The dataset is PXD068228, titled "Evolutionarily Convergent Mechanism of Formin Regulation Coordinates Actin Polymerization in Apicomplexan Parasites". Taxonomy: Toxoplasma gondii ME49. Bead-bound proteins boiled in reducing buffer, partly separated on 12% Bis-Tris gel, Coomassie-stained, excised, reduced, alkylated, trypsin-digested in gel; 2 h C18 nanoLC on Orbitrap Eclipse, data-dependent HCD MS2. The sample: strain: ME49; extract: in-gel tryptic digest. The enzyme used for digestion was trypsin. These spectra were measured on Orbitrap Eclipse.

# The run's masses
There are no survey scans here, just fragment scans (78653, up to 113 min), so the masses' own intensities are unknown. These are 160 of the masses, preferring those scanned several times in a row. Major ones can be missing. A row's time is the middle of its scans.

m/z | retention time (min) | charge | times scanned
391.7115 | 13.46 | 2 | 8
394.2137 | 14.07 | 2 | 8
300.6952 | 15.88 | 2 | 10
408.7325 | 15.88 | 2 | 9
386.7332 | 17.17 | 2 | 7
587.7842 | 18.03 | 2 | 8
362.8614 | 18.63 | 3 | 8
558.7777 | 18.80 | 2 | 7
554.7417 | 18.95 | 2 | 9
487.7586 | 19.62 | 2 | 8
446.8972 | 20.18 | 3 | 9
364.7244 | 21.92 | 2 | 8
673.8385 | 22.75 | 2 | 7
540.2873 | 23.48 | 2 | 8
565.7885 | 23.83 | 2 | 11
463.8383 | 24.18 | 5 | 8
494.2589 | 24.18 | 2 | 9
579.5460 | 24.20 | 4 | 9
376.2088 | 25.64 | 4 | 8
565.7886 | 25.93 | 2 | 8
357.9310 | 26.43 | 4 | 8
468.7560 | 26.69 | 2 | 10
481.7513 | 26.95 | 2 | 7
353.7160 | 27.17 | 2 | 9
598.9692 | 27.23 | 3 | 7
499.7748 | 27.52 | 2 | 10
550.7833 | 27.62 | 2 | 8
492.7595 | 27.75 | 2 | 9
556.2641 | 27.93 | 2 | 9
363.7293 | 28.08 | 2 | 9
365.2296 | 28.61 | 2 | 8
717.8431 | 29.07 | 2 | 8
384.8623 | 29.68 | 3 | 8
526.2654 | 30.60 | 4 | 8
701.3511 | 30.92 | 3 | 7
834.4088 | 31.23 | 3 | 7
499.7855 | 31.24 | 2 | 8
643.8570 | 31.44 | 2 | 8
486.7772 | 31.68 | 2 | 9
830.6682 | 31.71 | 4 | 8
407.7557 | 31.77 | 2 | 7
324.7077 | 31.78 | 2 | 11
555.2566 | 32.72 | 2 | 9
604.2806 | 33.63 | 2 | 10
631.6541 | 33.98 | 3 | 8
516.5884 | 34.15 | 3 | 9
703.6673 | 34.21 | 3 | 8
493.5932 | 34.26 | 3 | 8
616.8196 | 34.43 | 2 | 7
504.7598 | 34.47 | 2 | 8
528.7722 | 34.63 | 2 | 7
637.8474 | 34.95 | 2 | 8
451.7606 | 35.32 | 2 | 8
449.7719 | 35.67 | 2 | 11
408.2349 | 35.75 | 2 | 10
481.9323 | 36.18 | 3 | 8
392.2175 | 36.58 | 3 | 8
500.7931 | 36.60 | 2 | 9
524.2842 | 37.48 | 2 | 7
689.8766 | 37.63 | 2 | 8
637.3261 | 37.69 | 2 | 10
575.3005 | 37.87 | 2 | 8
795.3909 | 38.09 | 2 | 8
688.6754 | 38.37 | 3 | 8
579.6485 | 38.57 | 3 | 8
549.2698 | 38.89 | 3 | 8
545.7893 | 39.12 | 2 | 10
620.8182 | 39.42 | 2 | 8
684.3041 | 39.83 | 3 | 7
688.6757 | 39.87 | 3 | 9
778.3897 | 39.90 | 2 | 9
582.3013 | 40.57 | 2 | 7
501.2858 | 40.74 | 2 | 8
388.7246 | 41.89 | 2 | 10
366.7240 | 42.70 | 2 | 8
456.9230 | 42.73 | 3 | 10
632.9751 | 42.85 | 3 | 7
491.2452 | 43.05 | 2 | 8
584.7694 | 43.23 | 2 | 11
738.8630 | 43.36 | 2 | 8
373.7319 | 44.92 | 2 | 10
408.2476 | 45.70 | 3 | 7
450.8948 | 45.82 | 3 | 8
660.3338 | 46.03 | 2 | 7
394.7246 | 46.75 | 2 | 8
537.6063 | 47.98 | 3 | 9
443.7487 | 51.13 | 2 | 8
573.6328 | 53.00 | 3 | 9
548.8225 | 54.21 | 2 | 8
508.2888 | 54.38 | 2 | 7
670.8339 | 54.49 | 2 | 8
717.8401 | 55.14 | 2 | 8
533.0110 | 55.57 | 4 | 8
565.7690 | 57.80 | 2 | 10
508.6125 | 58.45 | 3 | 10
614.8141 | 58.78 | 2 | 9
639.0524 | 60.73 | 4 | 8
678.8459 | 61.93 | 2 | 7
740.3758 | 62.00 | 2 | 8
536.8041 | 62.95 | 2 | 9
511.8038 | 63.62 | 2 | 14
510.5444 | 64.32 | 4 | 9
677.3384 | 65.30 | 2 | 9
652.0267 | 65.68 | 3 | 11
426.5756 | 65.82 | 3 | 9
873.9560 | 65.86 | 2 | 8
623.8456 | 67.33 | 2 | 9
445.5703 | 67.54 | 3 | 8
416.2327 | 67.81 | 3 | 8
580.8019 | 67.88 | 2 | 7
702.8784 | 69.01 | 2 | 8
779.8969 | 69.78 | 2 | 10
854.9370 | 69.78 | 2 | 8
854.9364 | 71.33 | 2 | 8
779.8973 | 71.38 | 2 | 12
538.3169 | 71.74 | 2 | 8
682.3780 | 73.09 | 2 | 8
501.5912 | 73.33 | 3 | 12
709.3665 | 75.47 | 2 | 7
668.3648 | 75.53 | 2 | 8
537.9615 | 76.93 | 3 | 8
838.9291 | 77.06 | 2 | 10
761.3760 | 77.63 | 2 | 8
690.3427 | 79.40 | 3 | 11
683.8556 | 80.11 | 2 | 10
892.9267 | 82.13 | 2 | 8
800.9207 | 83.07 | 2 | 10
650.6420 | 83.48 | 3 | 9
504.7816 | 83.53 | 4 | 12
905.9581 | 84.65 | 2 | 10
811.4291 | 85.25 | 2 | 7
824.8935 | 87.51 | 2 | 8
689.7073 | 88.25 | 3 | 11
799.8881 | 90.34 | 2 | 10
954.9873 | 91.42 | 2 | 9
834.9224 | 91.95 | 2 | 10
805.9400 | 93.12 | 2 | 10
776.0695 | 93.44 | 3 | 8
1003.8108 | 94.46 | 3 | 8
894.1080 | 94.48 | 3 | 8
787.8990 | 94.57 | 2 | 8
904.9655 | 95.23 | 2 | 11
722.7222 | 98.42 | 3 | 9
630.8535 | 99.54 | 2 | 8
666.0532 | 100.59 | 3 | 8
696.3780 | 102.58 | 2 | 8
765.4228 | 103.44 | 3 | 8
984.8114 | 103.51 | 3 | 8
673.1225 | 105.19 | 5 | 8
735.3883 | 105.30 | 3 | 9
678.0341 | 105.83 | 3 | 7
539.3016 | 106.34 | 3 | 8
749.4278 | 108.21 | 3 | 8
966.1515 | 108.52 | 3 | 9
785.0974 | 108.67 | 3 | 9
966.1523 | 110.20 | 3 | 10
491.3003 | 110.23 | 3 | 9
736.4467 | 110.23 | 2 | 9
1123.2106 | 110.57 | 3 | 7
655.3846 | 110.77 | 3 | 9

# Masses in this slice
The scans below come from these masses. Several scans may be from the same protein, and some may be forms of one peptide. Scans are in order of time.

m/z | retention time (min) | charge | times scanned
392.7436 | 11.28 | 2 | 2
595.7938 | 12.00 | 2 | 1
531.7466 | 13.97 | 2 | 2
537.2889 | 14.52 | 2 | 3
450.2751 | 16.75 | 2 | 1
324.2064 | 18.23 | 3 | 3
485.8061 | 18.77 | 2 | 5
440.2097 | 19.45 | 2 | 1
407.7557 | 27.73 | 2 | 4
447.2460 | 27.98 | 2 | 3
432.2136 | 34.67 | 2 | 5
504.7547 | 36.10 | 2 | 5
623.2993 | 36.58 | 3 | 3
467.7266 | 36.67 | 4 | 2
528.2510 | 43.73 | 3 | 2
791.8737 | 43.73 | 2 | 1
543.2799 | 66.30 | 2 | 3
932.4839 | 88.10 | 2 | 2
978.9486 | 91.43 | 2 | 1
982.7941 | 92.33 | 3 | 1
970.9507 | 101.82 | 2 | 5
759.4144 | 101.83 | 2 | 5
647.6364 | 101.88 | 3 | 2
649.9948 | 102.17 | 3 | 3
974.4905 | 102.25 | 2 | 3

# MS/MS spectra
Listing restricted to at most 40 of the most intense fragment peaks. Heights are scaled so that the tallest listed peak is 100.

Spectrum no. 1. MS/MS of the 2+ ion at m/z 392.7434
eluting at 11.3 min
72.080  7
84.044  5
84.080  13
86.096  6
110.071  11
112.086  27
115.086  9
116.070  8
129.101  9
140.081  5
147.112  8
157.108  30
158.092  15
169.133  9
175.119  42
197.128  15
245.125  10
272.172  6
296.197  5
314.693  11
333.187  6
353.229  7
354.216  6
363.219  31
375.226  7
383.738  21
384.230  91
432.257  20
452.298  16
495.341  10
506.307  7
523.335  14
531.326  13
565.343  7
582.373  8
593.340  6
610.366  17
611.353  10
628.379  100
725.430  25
Sequence: RPVVASR [secure, 99%]
Peak assignments:
mz,ion
628.379,y6
384.230,parent-NH3(2+)
175.119,y1
157.108,y1-H2O
112.086,immonium R-NH3
383.738,parent-H2O(2+)
432.257,y4
610.366,b6
452.298,b4
158.092,y1-NH3
197.128,int PV
523.335,b5
531.326,y5
314.693,y6(2+)
495.341,a5
245.125,y2-NH3
611.353,y6-NH3
169.133,int PV-CO
582.373,a6
506.307,b5-NH3
72.080,immonium V
353.229,b3
333.187,y3
593.340,b6-NH3
296.197,int PVV

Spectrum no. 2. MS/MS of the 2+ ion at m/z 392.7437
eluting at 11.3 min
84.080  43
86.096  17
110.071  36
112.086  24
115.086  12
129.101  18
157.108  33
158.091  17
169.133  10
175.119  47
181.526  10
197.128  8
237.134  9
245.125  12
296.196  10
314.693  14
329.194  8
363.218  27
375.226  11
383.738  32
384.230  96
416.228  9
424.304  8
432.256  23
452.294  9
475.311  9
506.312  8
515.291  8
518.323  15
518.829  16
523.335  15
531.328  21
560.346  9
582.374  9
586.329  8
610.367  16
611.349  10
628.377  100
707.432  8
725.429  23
Same precursor as scan 1 and at about the same time. The peaks in common include that scan's b4, b5, b6, y1, y4, y5, y6 and y6(2+).
Sequence: RPVVASR [secure, 99%]
Peak assignments:
mz,ion
628.377,y6
384.230,parent-NH3(2+)
175.119,y1
157.108,y1-H2O
383.738,parent-H2O(2+)
112.086,immonium R-NH3
432.256,y4
531.328,y5
158.091,y1-NH3
610.367,b6
523.335,b5
314.693,y6(2+)
245.125,y2-NH3
611.349,y6-NH3
296.196,int PVV
169.133,int PV-CO
237.134,b2-NH3
582.374,a6
452.294,b4
424.304,a4
197.128,int PV
506.312,b5-NH3

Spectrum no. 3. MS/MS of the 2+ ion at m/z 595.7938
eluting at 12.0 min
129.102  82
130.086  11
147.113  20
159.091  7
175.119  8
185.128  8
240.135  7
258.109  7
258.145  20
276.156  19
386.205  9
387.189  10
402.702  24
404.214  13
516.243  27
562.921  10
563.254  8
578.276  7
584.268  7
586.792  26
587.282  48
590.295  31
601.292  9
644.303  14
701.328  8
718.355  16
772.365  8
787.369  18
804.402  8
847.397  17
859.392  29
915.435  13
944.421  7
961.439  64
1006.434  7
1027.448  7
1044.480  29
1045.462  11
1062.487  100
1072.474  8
Sequence: KTNEQWQEK [secure, 99%]
Peak assignments:
mz,ion
1062.487,y8
129.102,y1-H2O
961.439,y7
587.282,parent-NH3(2+)
590.295,y4
1044.480,b8
586.792,parent-H2O(2+)
147.113,y1
258.145,y2-H2O
276.156,y2
787.369,b6
847.397,y6
718.355,y5
915.435,b7
404.214,y3
130.086,y1-NH3
1045.462,y8-NH3
387.189,y3-NH3
601.292,b5
386.205,y3-H2O
701.328,y5-NH3
584.268,b5-NH3
1027.448,b8-NH3
258.109,int EQ
944.421,y7-NH3
159.091,immonium W
Probably co-isolated: LAM(+15.99)SQQPEDR (2+, m/z 595.78): y1 175.119, b2 185.128, y4 516.243, y5 644.303, b7 772.365, y7 859.392, y8 1006.434

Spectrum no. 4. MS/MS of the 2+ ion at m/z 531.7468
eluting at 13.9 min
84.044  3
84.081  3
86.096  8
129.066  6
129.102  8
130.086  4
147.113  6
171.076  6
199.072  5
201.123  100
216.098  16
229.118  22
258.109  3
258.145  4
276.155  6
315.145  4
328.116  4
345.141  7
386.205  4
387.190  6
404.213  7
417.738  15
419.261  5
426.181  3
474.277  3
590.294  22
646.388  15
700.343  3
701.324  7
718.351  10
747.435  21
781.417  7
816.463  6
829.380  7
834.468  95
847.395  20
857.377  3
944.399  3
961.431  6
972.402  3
Relative to scan 3, the neutral mass is about 128.09 Da lighter. Recurring here: scan 3's y1, y2, y3, y4, y5, y6 and y7.
Sequence: TNEQWQEK [secure, 99%]
Peak assignments:
mz,ion
590.294,y4
847.395,y6
216.098,b2
718.351,y5
129.102,y1-H2O
345.141,b3
404.213,y3
701.324,y5-NH3
829.380,y6-H2O
961.431,y7
147.113,y1
276.155,y2
387.190,y3-NH3
199.072,b2-NH3
386.205,y3-H2O
328.116,b3-NH3
130.086,y1-NH3
258.145,y2-H2O
84.081,immonium K-NH3
700.343,y5-H2O
84.044,immonium E-H2O

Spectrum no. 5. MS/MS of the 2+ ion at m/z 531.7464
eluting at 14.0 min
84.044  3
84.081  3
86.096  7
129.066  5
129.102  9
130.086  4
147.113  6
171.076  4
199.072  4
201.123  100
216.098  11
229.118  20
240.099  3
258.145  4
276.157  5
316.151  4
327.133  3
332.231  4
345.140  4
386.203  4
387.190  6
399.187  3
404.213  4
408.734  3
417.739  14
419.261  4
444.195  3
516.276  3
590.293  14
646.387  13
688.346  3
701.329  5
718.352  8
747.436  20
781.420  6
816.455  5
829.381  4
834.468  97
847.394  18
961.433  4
The same precursor as scan 4 and at about the same time. Recurring here: scan 4's b3, y1, y2, y3, y4, y5, y6 and y7.
Sequence: TNEQWQEK [secure, 99%]
Peak assignments:
mz,ion
847.394,y6
590.293,y4
216.098,b2
129.102,y1-H2O
718.352,y5
387.190,y3-NH3
147.113,y1
701.329,y5-NH3
276.157,y2
345.140,b3
961.433,y7
404.213,y3
386.203,y3-H2O
199.072,b2-NH3
829.381,y6-H2O
258.145,y2-H2O
130.086,y1-NH3
84.044,immonium E-H2O
84.081,immonium K-NH3
327.133,b3-H2O

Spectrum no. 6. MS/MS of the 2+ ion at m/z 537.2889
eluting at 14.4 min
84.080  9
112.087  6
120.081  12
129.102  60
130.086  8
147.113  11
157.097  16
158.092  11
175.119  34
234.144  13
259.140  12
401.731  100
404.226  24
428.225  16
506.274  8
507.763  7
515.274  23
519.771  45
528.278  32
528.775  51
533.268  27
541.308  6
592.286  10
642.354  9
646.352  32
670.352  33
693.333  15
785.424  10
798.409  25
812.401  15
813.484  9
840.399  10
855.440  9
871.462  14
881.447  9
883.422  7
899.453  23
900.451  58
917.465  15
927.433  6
Sequence: GVDRLEQTR [secure, 99%]
Peak assignments:
mz,ion
401.731,y6(2+)
129.102,a2
900.451,y7-NH3
528.775,parent-NH3(2+)
175.119,y1
670.352,b6
528.278,parent-H2O(2+)
646.352,y5
533.268,y4
798.409,b7
404.226,y3
899.453,b8
428.225,b4
157.097,b2
871.462,a8
259.140,y2-NH3
158.092,y1-NH3
785.424,y6-NH3
881.447,b8-H2O
642.354,a6
541.308,b5
112.087,immonium R-NH3

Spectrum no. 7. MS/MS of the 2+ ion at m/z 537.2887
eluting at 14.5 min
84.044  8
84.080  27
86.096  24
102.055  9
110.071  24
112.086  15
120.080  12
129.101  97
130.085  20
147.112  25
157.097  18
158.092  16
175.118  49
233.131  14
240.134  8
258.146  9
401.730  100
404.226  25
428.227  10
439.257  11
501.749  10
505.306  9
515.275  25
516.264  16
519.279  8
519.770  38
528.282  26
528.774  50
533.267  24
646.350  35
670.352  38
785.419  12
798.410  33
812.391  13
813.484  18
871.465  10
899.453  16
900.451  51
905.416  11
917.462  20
The same precursor as scan 6 and at about the same time. Recurring here: scan 6's b6, b7, b8, y1, y3, y4, y5 and y6(2+).
Sequence: GVDRLEQTR [secure, 99%]
Peak assignments:
mz,ion
401.730,y6(2+)
129.101,a2
900.451,y7-NH3
528.774,parent-NH3(2+)
175.118,y1
670.352,b6
646.350,y5
798.410,b7
528.282,parent-H2O(2+)
404.226,y3
533.267,y4
86.096,immonium L/I
157.097,b2
158.092,y1-NH3
899.453,b8
112.086,immonium R-NH3
785.419,y6-NH3
428.227,b4
871.465,a8
102.055,immonium E
84.044,immonium E-H2O

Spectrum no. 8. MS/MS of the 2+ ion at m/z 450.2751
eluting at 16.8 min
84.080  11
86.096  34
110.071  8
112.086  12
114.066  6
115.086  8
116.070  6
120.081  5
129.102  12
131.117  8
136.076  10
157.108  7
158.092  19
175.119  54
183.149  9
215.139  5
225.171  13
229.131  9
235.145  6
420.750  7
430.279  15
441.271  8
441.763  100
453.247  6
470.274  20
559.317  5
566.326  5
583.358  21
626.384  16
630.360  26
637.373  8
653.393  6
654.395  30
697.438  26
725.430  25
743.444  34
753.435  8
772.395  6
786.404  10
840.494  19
Sequence: RLAELAAR [secure, 99%]
Peak assignments:
mz,ion
441.763,parent-NH3(2+)
175.119,y1
86.096,immonium L/I
743.444,y7
654.395,b6
697.438,a7
630.360,y6
725.430,b7
583.358,b5
470.274,b4
158.092,y1-NH3
430.279,y4
112.086,immonium R-NH3
229.131,y2-NH3
441.271,parent-H2O(2+)
637.373,b6-NH3
157.108,y1-H2O
453.247,b4-NH3
566.326,b5-NH3
559.317,y5

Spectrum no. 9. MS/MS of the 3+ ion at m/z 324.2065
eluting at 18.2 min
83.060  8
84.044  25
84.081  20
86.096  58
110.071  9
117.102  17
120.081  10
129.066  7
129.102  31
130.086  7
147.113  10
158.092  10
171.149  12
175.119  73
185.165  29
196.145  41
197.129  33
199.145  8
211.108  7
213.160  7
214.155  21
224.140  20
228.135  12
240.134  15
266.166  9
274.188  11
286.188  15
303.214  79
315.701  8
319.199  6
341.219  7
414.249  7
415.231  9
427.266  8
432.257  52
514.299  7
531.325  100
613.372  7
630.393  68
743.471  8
Sequence: VQLVVEKR [secure, 99%]
Peak assignments:
mz,ion
531.325,y4
303.214,y2
175.119,y1
630.393,y5
86.096,immonium L/I
432.257,y3
185.165,int LV-CO
84.044,immonium E-H2O
84.081,immonium K-NH3
286.188,y2-NH3
171.149,int VV-CO
228.135,b2
158.092,y1-NH3
415.231,y3-NH3
266.166,y4(2+)
427.266,y7-H2O(2+)
199.145,int VV
315.701,y5(2+)
211.108,b2-NH3
213.160,int LV
613.372,y5-NH3
341.219,b3
514.299,y4-NH3
414.249,y3-H2O

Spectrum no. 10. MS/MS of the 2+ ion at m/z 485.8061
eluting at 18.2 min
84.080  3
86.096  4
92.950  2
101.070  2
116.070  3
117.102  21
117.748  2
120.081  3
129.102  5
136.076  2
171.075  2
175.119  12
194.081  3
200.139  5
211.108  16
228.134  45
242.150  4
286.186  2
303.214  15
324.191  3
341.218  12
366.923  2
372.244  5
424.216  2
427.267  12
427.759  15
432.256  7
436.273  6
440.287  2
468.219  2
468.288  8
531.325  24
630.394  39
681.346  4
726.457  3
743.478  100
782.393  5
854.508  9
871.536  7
Same neutral mass as scan 9, in a different charge state and at about the same time. Recurring here: that scan's b2, b3, y1, y2, y3, y4 and y5.
Sequence: VQLVVEKR [secure, 99%]
Peak assignments:
mz,ion
743.478,y6
228.134,b2
630.394,y5
531.325,y4
211.108,b2-NH3
427.759,y7-NH3(2+)
303.214,y2
341.218,b3
427.267,y7-H2O(2+)
175.119,y1
854.508,y7-NH3
871.536,y7
432.256,y3
436.273,y7(2+)
372.244,y6(2+)
200.139,a2
86.096,immonium L/I
242.150,int QL
84.080,immonium K-NH3
726.457,y6-NH3
324.191,b3-NH3
440.287,b4
286.186,y2-NH3
101.070,immonium Q

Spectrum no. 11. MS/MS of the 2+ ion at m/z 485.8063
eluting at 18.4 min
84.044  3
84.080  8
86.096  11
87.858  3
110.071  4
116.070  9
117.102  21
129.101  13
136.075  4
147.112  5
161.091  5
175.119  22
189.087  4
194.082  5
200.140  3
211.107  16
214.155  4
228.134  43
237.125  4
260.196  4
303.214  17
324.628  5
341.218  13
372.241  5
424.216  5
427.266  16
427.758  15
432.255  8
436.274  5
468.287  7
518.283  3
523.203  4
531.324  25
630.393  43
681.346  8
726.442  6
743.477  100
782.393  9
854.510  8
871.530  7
The same neutral mass as scan 9, at another charge and at about the same time. Shared peaks include scan 9's b2, b3, y1, y2, y3, y4 and y5.
Sequence: VQLVVEKR [secure, 99%]
Peak assignments:
mz,ion
743.477,y6
228.134,b2
630.393,y5
531.324,y4
175.119,y1
303.214,y2
427.266,y7-H2O(2+)
211.107,b2-NH3
427.758,y7-NH3(2+)
341.218,b3
86.096,immonium L/I
432.255,y3
854.510,y7-NH3
84.080,immonium K-NH3
871.530,y7
726.442,y6-NH3
436.274,y7(2+)
372.241,y6(2+)
84.044,immonium E-H2O
200.140,a2

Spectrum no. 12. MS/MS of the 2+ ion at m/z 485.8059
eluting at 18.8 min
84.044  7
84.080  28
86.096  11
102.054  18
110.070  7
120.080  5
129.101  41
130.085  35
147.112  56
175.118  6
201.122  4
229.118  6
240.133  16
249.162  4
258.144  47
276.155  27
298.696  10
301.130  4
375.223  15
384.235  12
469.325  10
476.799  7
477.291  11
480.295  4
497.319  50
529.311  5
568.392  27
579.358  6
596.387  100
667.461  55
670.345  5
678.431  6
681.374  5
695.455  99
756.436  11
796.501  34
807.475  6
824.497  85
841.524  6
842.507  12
Sequence: RVQLVVEK [secure, 99%]
Peak assignments:
mz,ion
596.387,b5
695.455,b6
824.497,b7
147.112,y1
667.461,a6
497.319,b4
258.144,y2-H2O
129.101,y1-H2O
130.085,y1-NH3
796.501,a7
84.080,immonium K-NH3
276.155,y2
568.392,a5
102.054,immonium E
375.223,y3
384.235,b3
86.096,immonium L/I
477.291,parent-NH3(2+)
298.696,b5(2+)
469.325,a4
476.799,parent-H2O(2+)
84.044,immonium E-H2O
807.475,b7-NH3
579.358,b5-NH3
229.118,int VE
678.431,b6-NH3
480.295,b4-NH3
249.162,b4(2+)
201.122,int VE-CO

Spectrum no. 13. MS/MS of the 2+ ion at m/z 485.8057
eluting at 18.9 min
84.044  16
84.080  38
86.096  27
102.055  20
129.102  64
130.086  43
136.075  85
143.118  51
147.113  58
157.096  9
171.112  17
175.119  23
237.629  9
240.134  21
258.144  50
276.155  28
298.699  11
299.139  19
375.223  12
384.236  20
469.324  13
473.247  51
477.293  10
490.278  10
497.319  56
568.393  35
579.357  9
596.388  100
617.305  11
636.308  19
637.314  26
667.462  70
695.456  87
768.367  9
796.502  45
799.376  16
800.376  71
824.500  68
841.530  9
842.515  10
Same precursor as scan 12 and at about the same time. The peaks in common include that scan's b4, b5, b5(2+), b6, b7, y1, y2 and y3.
Sequence: RVQLVVEK [secure, 99%]
Peak assignments:
mz,ion
596.388,b5
695.456,b6
667.462,a6
824.500,b7
129.102,y1-H2O
147.113,y1
497.319,b4
258.144,y2-H2O
796.502,a7
130.086,y1-NH3
84.080,immonium K-NH3
568.393,a5
276.155,y2
86.096,immonium L/I
384.236,b3
102.055,immonium E
84.044,immonium E-H2O
469.324,a4
375.223,y3
298.699,b5(2+)
477.293,parent-NH3(2+)
579.357,b5-NH3

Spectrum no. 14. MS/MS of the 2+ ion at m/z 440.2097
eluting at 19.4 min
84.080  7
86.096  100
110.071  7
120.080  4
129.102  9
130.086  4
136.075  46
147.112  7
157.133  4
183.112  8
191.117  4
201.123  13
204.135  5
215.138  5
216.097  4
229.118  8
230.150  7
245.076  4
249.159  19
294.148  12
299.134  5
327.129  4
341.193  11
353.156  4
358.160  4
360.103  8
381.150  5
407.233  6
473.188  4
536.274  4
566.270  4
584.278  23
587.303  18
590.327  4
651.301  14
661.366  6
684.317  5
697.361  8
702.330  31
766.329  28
Sequence: LDDELM(+15.99)K [secure, 99%]
Peak assignments:
mz,ion
86.096,immonium L/I
702.330,y6-CH4SO
766.329,y6
587.303,y5-CH4SO
651.301,y5
201.123,a2
294.148,y2
129.102,y1-H2O
360.103,int DDE
229.118,b2
84.080,immonium K-NH3
230.150,y2-CH4SO
147.112,y1
407.233,y3
130.086,y1-NH3
536.274,y4
358.160,int DEL
245.076,int DE
473.188,b4

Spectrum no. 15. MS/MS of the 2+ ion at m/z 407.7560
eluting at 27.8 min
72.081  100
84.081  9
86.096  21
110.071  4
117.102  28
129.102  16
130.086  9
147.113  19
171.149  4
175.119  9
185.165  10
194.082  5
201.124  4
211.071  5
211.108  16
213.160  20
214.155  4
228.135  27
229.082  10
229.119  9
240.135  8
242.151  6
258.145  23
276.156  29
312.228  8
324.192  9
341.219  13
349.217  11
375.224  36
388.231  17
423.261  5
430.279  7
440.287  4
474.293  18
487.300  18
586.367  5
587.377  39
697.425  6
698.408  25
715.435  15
Relative to scan 13, this peptide measures about 156.10 Da lighter. The peaks in common include scan 13's y1, y2 and y3. Shifted by that mass: scan 13's b3 to 228.135 (b2 here), b4 to 341.219 (b3 here), b5 to 440.287 (b4 here).
Sequence: VQLVVEK [secure, 99%]
Peak assignments:
mz,ion
72.081,immonium V
587.377,y5
375.224,y3
276.156,y2
228.135,b2
698.408,y6-NH3
258.145,y2-H2O
86.096,immonium L/I
213.160,int LV
147.113,y1
474.293,y4
129.102,y1-H2O
211.108,b2-NH3
715.435,y6
341.219,b3
349.217,y6-H2O(2+)
185.165,int LV-CO
84.081,immonium K-NH3
229.119,int VE
130.086,y1-NH3
324.192,b3-NH3
312.228,int LVV
242.151,int QL
697.425,y6-H2O
423.261,b4-NH3
440.287,b4
201.124,int VE-CO
214.155,int QL-CO

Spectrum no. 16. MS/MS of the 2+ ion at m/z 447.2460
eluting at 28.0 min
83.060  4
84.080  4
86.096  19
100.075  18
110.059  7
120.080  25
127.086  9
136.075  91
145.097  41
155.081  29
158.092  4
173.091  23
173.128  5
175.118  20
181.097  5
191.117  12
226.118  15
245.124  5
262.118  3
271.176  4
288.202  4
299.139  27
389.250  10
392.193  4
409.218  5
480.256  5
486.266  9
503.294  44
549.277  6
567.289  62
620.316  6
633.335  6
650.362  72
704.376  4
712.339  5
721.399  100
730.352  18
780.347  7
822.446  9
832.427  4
Sequence: ATAFNTLR [secure, 99%]
Peak assignments:
mz,ion
721.399,y6
650.362,y5
503.294,y4
145.097,a2
155.081,b2-H2O
120.080,immonium F
173.091,b2
175.118,y1
86.096,immonium L/I
226.118,b3-H2O
389.250,y3
822.446,y7
486.266,y4-NH3
633.335,y5-NH3
158.092,y1-NH3
271.176,y2-NH3
288.202,y2
704.376,y6-NH3
262.118,int FN
Probably co-isolated: YYSAFSR (2+, m/z 447.21): y3 409.218, y4 480.256, y5 567.289, y6 730.352

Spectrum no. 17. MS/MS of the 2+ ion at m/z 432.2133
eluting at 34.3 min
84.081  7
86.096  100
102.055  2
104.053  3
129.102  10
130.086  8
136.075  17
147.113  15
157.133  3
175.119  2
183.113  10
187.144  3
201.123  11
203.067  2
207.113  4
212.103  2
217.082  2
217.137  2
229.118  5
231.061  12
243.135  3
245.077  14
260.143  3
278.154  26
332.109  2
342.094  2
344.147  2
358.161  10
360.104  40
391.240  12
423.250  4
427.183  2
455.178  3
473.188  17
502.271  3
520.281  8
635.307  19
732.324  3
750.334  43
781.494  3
Compared with scan 14, the neutral mass is about 15.99 Da lighter. The peaks in common include that scan's b2, b4 and y1. Shifted by that mass: that scan's y2 to 278.154, y3 to 391.240, y4 to 520.281, y5 to 635.307, y6 to 750.334.
Sequence: LDDELMK [secure, 99%]
Peak assignments:
mz,ion
86.096,immonium L/I
750.334,y6
360.104,int DDE
278.154,y2
635.307,y5
473.188,b4
147.113,y1
245.077,int DE
231.061,int DD
391.240,y3
201.123,a2
129.102,y1-H2O
358.161,int DEL
520.281,y4
130.086,y1-NH3
84.081,immonium K-NH3
229.118,b2
502.271,y4-H2O
243.135,int EL
260.143,y2-H2O
104.053,immonium M
732.324,y6-H2O
455.178,b4-H2O
344.147,b3
342.094,int DDE-H2O
102.055,immonium E
217.082,int DE-CO
203.067,int DD-CO

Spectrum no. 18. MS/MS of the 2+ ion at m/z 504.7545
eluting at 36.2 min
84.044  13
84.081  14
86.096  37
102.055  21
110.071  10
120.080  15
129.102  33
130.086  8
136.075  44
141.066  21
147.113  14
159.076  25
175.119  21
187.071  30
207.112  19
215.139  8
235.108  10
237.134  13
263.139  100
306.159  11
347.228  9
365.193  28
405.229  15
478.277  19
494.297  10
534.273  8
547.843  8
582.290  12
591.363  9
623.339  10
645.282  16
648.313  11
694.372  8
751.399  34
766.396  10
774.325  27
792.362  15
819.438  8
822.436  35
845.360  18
Sequence: GEAGAEFSIK [secure, 99%]
Peak assignments:
mz,ion
86.096,immonium L/I
822.436,y8
751.399,y7
129.102,y1-H2O
187.071,b2
159.076,a2
102.055,immonium E
120.080,immonium F
147.113,y1
84.081,immonium K-NH3
84.044,immonium E-H2O
623.339,y5
494.297,y4
347.228,y3
130.086,y1-NH3
694.372,y6

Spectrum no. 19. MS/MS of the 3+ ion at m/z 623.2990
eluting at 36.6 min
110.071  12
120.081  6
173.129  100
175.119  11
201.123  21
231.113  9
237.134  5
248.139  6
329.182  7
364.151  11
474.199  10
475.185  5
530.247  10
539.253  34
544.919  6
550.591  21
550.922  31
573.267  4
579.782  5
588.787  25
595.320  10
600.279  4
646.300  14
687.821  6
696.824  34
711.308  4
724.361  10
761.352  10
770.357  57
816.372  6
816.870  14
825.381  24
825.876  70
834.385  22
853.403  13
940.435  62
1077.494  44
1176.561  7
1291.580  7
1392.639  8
Sequence: SLQFTDVHSEEYKER [secure, 99%]
Peak assignments:
mz,ion
173.129,a2
825.876,y13-NH3(2+)
940.435,y7
770.357,y12(2+)
1077.494,y8
539.253,y8(2+)
696.824,y11(2+)
588.787,y9(2+)
825.381,y13-H2O(2+)
834.385,y13(2+)
201.123,b2
646.300,y10(2+)
853.403,y6
110.071,immonium H
175.119,y1
364.151,int FTD
530.247,y8-H2O(2+)
761.352,y12-H2O(2+)
724.361,y5
595.320,y4
1392.639,y11
1291.580,y10
1176.561,y9
329.182,b3
687.821,y11-H2O(2+)
120.081,immonium F
579.782,y9-H2O(2+)
237.134,int VH

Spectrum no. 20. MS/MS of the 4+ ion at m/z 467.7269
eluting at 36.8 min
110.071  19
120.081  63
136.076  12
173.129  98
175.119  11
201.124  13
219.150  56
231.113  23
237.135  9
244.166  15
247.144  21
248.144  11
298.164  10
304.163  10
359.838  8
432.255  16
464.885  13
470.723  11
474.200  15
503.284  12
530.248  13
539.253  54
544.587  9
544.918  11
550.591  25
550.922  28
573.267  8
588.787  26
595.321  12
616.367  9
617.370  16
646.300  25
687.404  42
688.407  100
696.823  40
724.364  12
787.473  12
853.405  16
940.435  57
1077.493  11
The same neutral mass as scan 19, in a different charge state and at about the same time. Recurring here: that scan's y5, y6, y7, y8, y8(2+), y9(2+), y10(2+) and y11(2+).
Sequence: SLQFTDVHSEEYKER [secure, 99%]
Peak assignments:
mz,ion
173.129,a2
120.081,immonium F
940.435,y7
539.253,y8(2+)
696.823,y11(2+)
588.787,y9(2+)
646.300,y10(2+)
110.071,immonium H
853.405,y6
432.255,y3
201.124,b2
530.248,y8-H2O(2+)
464.885,y11(3+)
136.076,immonium Y
724.364,y5
595.321,y4
1077.493,y8
175.119,y1
470.723,y7(2+)
304.163,y2
298.164,y4(2+)
237.135,int VH
359.838,y8(3+)

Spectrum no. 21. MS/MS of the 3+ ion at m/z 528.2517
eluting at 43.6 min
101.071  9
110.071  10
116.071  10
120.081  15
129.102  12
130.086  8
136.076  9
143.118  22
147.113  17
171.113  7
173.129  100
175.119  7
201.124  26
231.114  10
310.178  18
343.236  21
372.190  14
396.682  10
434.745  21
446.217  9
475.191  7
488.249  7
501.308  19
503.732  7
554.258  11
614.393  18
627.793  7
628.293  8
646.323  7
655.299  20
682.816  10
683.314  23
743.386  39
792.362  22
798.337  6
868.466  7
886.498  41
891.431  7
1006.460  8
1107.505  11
Compared with scan 19, the neutral mass is about 285.14 Da lighter. The peaks in common include that scan's b2. Shifted by that mass, divided by the ion's charge: scan 19's y4 to 310.178 (y2 here), y7 to 655.299 (y5 here), y8 to 792.362 (y6 here), y8(2+) to 396.682 (y6(2+) here), y9 to 891.431 (y7 here).
Sequence: SLQFTDVHSEEYK [secure, 99%]
Peak assignments:
mz,ion
173.129,a2
201.124,b2
683.314,y11-NH3(2+)
792.362,y6
655.299,y5
310.178,y2
147.113,y1
120.081,immonium F
129.102,y1-H2O
1107.505,y9
554.258,y9(2+)
682.816,y11-H2O(2+)
396.682,y6(2+)
110.071,immonium H
136.076,immonium Y
101.071,immonium Q
446.217,y7(2+)
130.086,y1-NH3
1006.460,y8
628.293,b11-H2O(2+)
891.431,y7
627.793,y10(2+)
503.732,y8(2+)

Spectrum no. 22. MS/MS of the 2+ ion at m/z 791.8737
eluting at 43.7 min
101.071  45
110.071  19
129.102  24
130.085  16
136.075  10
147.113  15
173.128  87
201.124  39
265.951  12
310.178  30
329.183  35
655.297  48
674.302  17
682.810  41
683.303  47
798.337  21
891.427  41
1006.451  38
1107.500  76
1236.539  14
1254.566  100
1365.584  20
Same neutral mass as scan 21, in a different charge state and at about the same time. The peaks in common include that scan's b2, y1, y2, y5, y7, y8 and y9.
Sequence: SLQFTDVHSEEYK [secure, 99%]
Peak assignments:
mz,ion
1254.566,y10
173.128,a2
1107.500,y9
655.297,y5
683.303,y11-NH3(2+)
101.071,immonium Q
891.427,y7
682.810,y11-H2O(2+)
201.124,b2
1006.451,y8
329.183,b3
310.178,y2
129.102,y1-H2O
110.071,immonium H
130.085,y1-NH3
147.113,y1
136.075,immonium Y

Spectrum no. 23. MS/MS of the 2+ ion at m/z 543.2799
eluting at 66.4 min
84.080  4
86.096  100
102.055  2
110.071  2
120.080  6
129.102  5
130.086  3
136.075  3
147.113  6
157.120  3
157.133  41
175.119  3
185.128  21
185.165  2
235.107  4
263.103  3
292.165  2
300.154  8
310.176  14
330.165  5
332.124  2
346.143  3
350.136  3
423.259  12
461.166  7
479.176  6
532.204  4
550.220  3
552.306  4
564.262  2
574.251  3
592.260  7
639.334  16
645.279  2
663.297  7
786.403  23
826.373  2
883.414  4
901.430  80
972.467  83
Sequence: IADFSELYK [secure, 99%]
Peak assignments:
mz,ion
86.096,immonium L/I
972.467,y8
901.430,y7
157.133,a2
786.403,y6
185.128,b2
639.334,y5
310.176,y2
423.259,y3
300.154,b3
663.297,b6
120.080,immonium F
147.113,y1
479.176,int DFSE
129.102,y1-H2O
330.165,int SEL
552.306,y4
84.080,immonium K-NH3
235.107,int FS
883.414,y7-H2O
130.086,y1-NH3
136.075,immonium Y
263.103,int DF
350.136,int DFS
292.165,y2-H2O
332.124,int DFS-H2O
102.055,immonium E

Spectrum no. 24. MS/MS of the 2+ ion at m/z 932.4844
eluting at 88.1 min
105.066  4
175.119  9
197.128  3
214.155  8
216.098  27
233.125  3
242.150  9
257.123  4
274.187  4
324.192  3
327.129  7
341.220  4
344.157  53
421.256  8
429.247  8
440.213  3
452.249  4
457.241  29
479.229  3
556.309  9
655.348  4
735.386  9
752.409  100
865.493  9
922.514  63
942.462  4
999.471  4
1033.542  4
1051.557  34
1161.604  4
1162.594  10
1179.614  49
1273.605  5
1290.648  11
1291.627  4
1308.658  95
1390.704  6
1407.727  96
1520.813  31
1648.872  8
Sequence: SQQIVEQEGLPSFFVR [secure, 99%]
Peak assignments:
mz,ion
752.409,y6
1407.727,y12
1308.658,y11
922.514,y8
344.157,b3
1179.614,y10
1051.557,y9
1520.813,y13
457.241,b4
216.098,b2
1290.648,y11-H2O
1162.594,y10-NH3
175.119,y1
735.386,y6-NH3
865.493,y7
242.150,int QI
556.309,b5
421.256,y3
1648.872,y14
214.155,int QI-CO
429.247,a4
327.129,b3-NH3
1390.704,y12-NH3
274.187,y2
1291.627,y11-NH3
1033.542,y9-H2O
1161.604,y10-H2O
999.471,b9
341.220,int QIV
257.123,int QQ
440.213,b4-NH3
479.229,int PSFF

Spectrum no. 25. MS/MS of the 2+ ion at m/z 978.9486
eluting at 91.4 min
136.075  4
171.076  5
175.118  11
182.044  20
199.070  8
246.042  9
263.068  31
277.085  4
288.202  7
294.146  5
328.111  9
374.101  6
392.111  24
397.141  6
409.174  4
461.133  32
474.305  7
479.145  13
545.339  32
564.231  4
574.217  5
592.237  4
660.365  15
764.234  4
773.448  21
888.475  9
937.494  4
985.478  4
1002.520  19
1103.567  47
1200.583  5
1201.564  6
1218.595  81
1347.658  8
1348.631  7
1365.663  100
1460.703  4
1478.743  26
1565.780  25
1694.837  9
Sequence: DM(+15.99)ESLFDTNDLDASVIR [secure, 99%]
Peak assignments:
mz,ion
1365.663,y12
1218.595,y11
1103.567,y10
545.339,y5
461.133,b4-H2O
263.068,b2
1478.743,y13
1565.780,y14
392.111,b3
773.448,y7
1002.520,y9
660.365,y6
479.145,b4
175.118,y1
328.111,b3-CH4SO
888.475,y8
199.070,b2-CH4SO
1347.658,y12-H2O
474.305,y4
1348.631,y12-NH3
288.202,y2
1201.564,y11-NH3
374.101,b3-H2O
1200.583,y11-H2O
574.217,b5-H2O
277.085,int M(+15.99)E

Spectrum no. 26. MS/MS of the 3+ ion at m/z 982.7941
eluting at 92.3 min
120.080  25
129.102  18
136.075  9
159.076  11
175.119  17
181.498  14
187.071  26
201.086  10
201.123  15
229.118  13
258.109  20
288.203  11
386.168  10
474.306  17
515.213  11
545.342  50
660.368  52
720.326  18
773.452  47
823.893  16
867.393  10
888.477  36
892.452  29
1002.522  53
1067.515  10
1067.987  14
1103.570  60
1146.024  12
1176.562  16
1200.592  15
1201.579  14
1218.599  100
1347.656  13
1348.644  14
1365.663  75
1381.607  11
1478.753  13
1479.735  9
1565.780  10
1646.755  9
Relative to scan 25, the neutral mass is about 989.48 Da heavier. Recurring here: that scan's y7, y8, y9, y10, y11, y12, y13 and y14. Shifted by that mass: that scan's b3 to 1381.607 (b13 here).
Sequence: GEAGAEFSIKDM(+15.99)ESLFDTNDLDASVIR [secure, 99%]
Peak assignments:
mz,ion
1218.599,y11
1365.663,y12
1103.570,y10
1002.522,y9
660.368,y6
545.342,y5
773.452,y7
888.477,y8
187.071,b2
120.080,immonium F
258.109,b3
175.119,y1
474.306,y4
1200.592,y11-H2O
201.123,int SI
1201.579,y11-NH3
1348.644,y12-NH3
229.118,int DL
1347.656,y12-H2O
1478.753,y13
515.213,b6
288.203,y2
159.076,a2
1381.607,b13
1565.780,y14
386.168,b5
201.086,int EA

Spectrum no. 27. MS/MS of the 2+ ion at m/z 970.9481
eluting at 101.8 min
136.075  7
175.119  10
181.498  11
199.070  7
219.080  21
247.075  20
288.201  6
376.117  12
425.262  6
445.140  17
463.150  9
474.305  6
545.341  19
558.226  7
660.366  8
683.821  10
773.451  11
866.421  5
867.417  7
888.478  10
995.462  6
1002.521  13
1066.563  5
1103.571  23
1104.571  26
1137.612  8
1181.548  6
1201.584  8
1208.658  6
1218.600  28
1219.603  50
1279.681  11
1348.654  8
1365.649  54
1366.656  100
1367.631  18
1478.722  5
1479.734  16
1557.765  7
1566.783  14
Compared with scan 25, the neutral mass is about 16.00 Da lighter. Shared peaks include scan 25's y4, y5, y6, y7, y8, y9, y10 and y11. Moved by the same mass: scan 25's b2 to 247.075, b3 to 376.117, b4 to 463.150.
Sequence: DMESLFDTNDLDASVIR [secure, 99%]
Peak assignments:
mz,ion
1218.600,y11
1104.571,y10+i
1103.571,y10
219.080,a2
247.075,b2
545.341,y5
445.140,b4-H2O
1002.521,y9
376.117,b3
773.451,y7
175.119,y1
888.478,y8
463.150,b4
660.366,y6
558.226,b5-H2O
288.201,y2
474.305,y4

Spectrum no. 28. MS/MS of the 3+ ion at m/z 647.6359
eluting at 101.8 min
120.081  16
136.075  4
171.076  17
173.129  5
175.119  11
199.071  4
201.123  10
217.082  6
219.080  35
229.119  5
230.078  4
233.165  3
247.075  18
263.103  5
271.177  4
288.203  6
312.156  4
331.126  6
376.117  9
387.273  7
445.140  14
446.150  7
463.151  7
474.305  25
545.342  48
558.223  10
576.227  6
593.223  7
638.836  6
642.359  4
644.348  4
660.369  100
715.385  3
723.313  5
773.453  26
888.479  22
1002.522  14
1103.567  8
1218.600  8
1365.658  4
Same neutral mass as scan 27, in a different charge state and at about the same time. The peaks in common include that scan's y4, y5, y6, y7, y8, y9, y10 and y11.
Sequence: DMESLFDTNDLDASVIR [secure, 99%]
Peak assignments:
mz,ion
660.369,y6
545.342,y5
219.080,a2
773.453,y7
474.305,y4
888.479,y8
247.075,b2
120.081,immonium F
445.140,b4-H2O
1002.522,y9
175.119,y1
558.223,b5-H2O
201.123,int SL
376.117,b3
1218.600,y11
1103.567,y10
387.273,y3
463.151,b4
446.150,int DTND
217.082,int ES
288.203,y2
331.126,int DTN
173.129,int SL-CO
263.103,int FD
229.119,int DL
1365.658,y12
230.078,int ND
199.071,int ES-H2O
271.177,y2-NH3
642.359,y6-H2O

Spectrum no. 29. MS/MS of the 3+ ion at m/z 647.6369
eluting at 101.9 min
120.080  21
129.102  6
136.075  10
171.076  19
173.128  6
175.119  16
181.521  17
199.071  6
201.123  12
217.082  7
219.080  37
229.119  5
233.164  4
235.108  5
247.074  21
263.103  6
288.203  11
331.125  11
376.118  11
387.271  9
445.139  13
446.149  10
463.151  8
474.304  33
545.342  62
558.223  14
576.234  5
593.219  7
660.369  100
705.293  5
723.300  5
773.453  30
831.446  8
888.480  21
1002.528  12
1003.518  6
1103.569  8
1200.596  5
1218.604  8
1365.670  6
The same precursor as scan 28 and at about the same time. Shared peaks include that scan's y5, y6, y7, y8, y9, y10, y11 and y12.
Sequence: DMESLFDTNDLDASVIR [secure, 99%]
Peak assignments:
mz,ion
660.369,y6
545.342,y5
219.080,a2
474.304,y4
773.453,y7
888.480,y8
120.080,immonium F
247.074,b2
175.119,y1
558.223,b5-H2O
445.139,b4-H2O
201.123,int SL
1002.528,y9
288.203,y2
376.118,b3
331.125,int DTN
446.149,int DTND
387.271,y3
463.151,b4
1218.604,y11
1103.569,y10
217.082,int ES
263.103,int FD
199.071,int ES-H2O
1365.670,y12
173.128,int SL-CO
235.108,int FD-CO
705.293,b6-H2O
576.234,b5
229.119,int DL
723.300,b6
1200.596,y11-H2O

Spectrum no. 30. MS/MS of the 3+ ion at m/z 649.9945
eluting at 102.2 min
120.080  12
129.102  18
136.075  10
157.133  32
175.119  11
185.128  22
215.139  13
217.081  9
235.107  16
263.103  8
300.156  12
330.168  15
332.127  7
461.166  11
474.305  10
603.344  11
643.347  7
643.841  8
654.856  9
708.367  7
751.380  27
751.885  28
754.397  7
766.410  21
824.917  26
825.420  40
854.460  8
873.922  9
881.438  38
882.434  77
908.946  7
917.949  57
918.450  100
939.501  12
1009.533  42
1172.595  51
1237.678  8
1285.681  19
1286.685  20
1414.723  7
Compared with scan 23, this peptide measures about 862.42 Da heavier. Recurring here: that scan's b2 and b3. Shifted by that mass: scan 23's y1 to 1009.533 (y8 here), y2 to 1172.595 (y9 here), y3 to 1285.681 (y10 here), y4 to 1414.723 (y11 here).
Sequence: IADFSELYKDYESLVR [secure, 99%]
Peak assignments:
mz,ion
918.450,y15(2+)+i
882.434,y14(2+)
917.949,y15(2+)
1172.595,y9
1009.533,y8
825.420,y13(2+)+i
881.438,y7
157.133,a2
751.885,y12(2+)+i
751.380,y12(2+)
824.917,y13(2+)
185.128,b2
766.410,y6
1286.685,y10+i
1285.681,y10
235.107,int FS
330.168,int SEL
120.080,immonium F
300.156,b3
603.344,y5
175.119,y1
136.075,immonium Y
474.305,y4
873.922,y14-NH3(2+)
217.081,int SE
263.103,int DF
908.946,y15-H2O(2+)
1414.723,y11
643.347,y10(2+)

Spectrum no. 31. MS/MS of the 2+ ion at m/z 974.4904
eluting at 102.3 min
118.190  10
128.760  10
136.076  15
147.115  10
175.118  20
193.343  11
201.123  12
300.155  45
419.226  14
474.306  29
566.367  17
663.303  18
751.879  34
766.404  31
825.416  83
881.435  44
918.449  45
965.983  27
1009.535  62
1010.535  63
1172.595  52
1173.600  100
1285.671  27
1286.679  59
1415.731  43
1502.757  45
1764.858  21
The same neutral mass as scan 30, at another charge and at about the same time. Shared peaks include scan 30's b3, y1, y4, y6, y7, y8, y9 and y10.
Sequence: IADFSELYKDYESLVR [secure, 99%]
Peak assignments:
mz,ion
1010.535,y8+i
1009.535,y8
1172.595,y9
300.155,b3
881.435,y7
766.404,y6
474.306,y4
965.983,parent-NH3(2+)
1285.671,y10
175.118,y1
663.303,b6
136.076,immonium Y

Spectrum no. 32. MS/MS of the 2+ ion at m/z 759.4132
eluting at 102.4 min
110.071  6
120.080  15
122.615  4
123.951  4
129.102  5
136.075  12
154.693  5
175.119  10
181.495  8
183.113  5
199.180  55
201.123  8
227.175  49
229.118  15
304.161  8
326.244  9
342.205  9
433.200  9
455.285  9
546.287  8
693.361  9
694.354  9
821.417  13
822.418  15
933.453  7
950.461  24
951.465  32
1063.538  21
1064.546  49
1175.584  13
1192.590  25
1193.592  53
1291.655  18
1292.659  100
Sequence: IIVELEQFLEER [secure, 99%]
Peak assignments:
mz,ion
199.180,a2
227.175,b2
1192.590,y9
950.461,y7
1063.538,y8
1291.655,y10
120.080,immonium F
229.118,int VE
821.417,y6
175.119,y1
326.244,b3
433.200,y3
342.205,int IVE
693.361,y5
694.354,y11-NH3(2+)
455.285,b4
546.287,y4
201.123,int VE-CO
304.161,y2

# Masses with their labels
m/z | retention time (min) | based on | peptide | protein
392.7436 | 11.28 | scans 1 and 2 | RPVVASR | Eukaryotic translation initiation factor 3 subunit C (S8GL66)
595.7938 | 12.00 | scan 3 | KTNEQWQEK | Eukaryotic translation initiation factor 3 subunit C (S8GL66)
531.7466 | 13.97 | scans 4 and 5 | TNEQWQEK | Eukaryotic translation initiation factor 3 subunit C (S8GL66)
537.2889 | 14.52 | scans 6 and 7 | GVDRLEQTR | Eukaryotic translation initiation factor 3 subunit C (S8GL66)
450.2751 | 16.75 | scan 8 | RLAELAAR | Eukaryotic translation initiation factor 3 subunit C (S8GL66)
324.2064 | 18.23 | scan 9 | VQLVVEKR | Eukaryotic translation initiation factor 3 subunit C (S8GL66)
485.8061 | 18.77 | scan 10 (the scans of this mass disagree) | VQLVVEKR | Eukaryotic translation initiation factor 3 subunit C (S8GL66)
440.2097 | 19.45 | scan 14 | LDDELM(+15.99)K | Eukaryotic translation initiation factor 3 subunit C (S8GL66)
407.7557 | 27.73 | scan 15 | VQLVVEK | Eukaryotic translation initiation factor 3 subunit C (S8GL66)
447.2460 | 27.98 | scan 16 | ATAFNTLR | Eukaryotic translation initiation factor 3 subunit C (S8GL66)
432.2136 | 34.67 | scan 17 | LDDELMK | Eukaryotic translation initiation factor 3 subunit C (S8GL66)
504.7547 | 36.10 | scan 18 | GEAGAEFSIK | Eukaryotic translation initiation factor 3 subunit C (S8GL66)
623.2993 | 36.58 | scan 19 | SLQFTDVHSEEYKER | Eukaryotic translation initiation factor 3 subunit C (S8GL66)
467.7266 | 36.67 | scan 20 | SLQFTDVHSEEYKER | Eukaryotic translation initiation factor 3 subunit C (S8GL66)
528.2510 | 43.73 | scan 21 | SLQFTDVHSEEYK | Eukaryotic translation initiation factor 3 subunit C (S8GL66)
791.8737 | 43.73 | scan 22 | SLQFTDVHSEEYK | Eukaryotic translation initiation factor 3 subunit C (S8GL66)
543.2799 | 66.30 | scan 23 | IADFSELYK | Eukaryotic translation initiation factor 3 subunit C (S8GL66)
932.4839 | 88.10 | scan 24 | SQQIVEQEGLPSFFVR | Eukaryotic translation initiation factor 3 subunit C (S8GL66)
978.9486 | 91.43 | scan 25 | DM(+15.99)ESLFDTNDLDASVIR | Eukaryotic translation initiation factor 3 subunit C (S8GL66)
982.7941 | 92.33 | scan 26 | GEAGAEFSIKDM(+15.99)ESLFDTNDLDASVIR | Eukaryotic translation initiation factor 3 subunit C (S8GL66)
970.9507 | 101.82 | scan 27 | DMESLFDTNDLDASVIR | Eukaryotic translation initiation factor 3 subunit C (S8GL66)
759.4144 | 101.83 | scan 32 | IIVELEQFLEER | Eukaryotic translation initiation factor 3 subunit C (S8GL66)
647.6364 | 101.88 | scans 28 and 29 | DMESLFDTNDLDASVIR | Eukaryotic translation initiation factor 3 subunit C (S8GL66)
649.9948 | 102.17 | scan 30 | IADFSELYKDYESLVR | Eukaryotic translation initiation factor 3 subunit C (S8GL66)
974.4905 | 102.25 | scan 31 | IADFSELYKDYESLVR | Eukaryotic translation initiation factor 3 subunit C (S8GL66)

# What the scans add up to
- Scans 1, 2, 3, 4, 5, 6, 7, 8, 9, 10, 11, 12, 13, 14, 15, 16, 17, 18, 19, 20, 21, 22, 23, 24, 25, 26, 27, 28, 29, 30, 31 and 32: 19 peptides of Eukaryotic translation initiation factor 3 subunit C (TGME49_294620, S8GL66). These scans cover residues 38-44, 85-100, 105-132, 147-154, 159-167, 290-316, 318-326, 330-338, 342-349 and 452-473 of its 971 residues.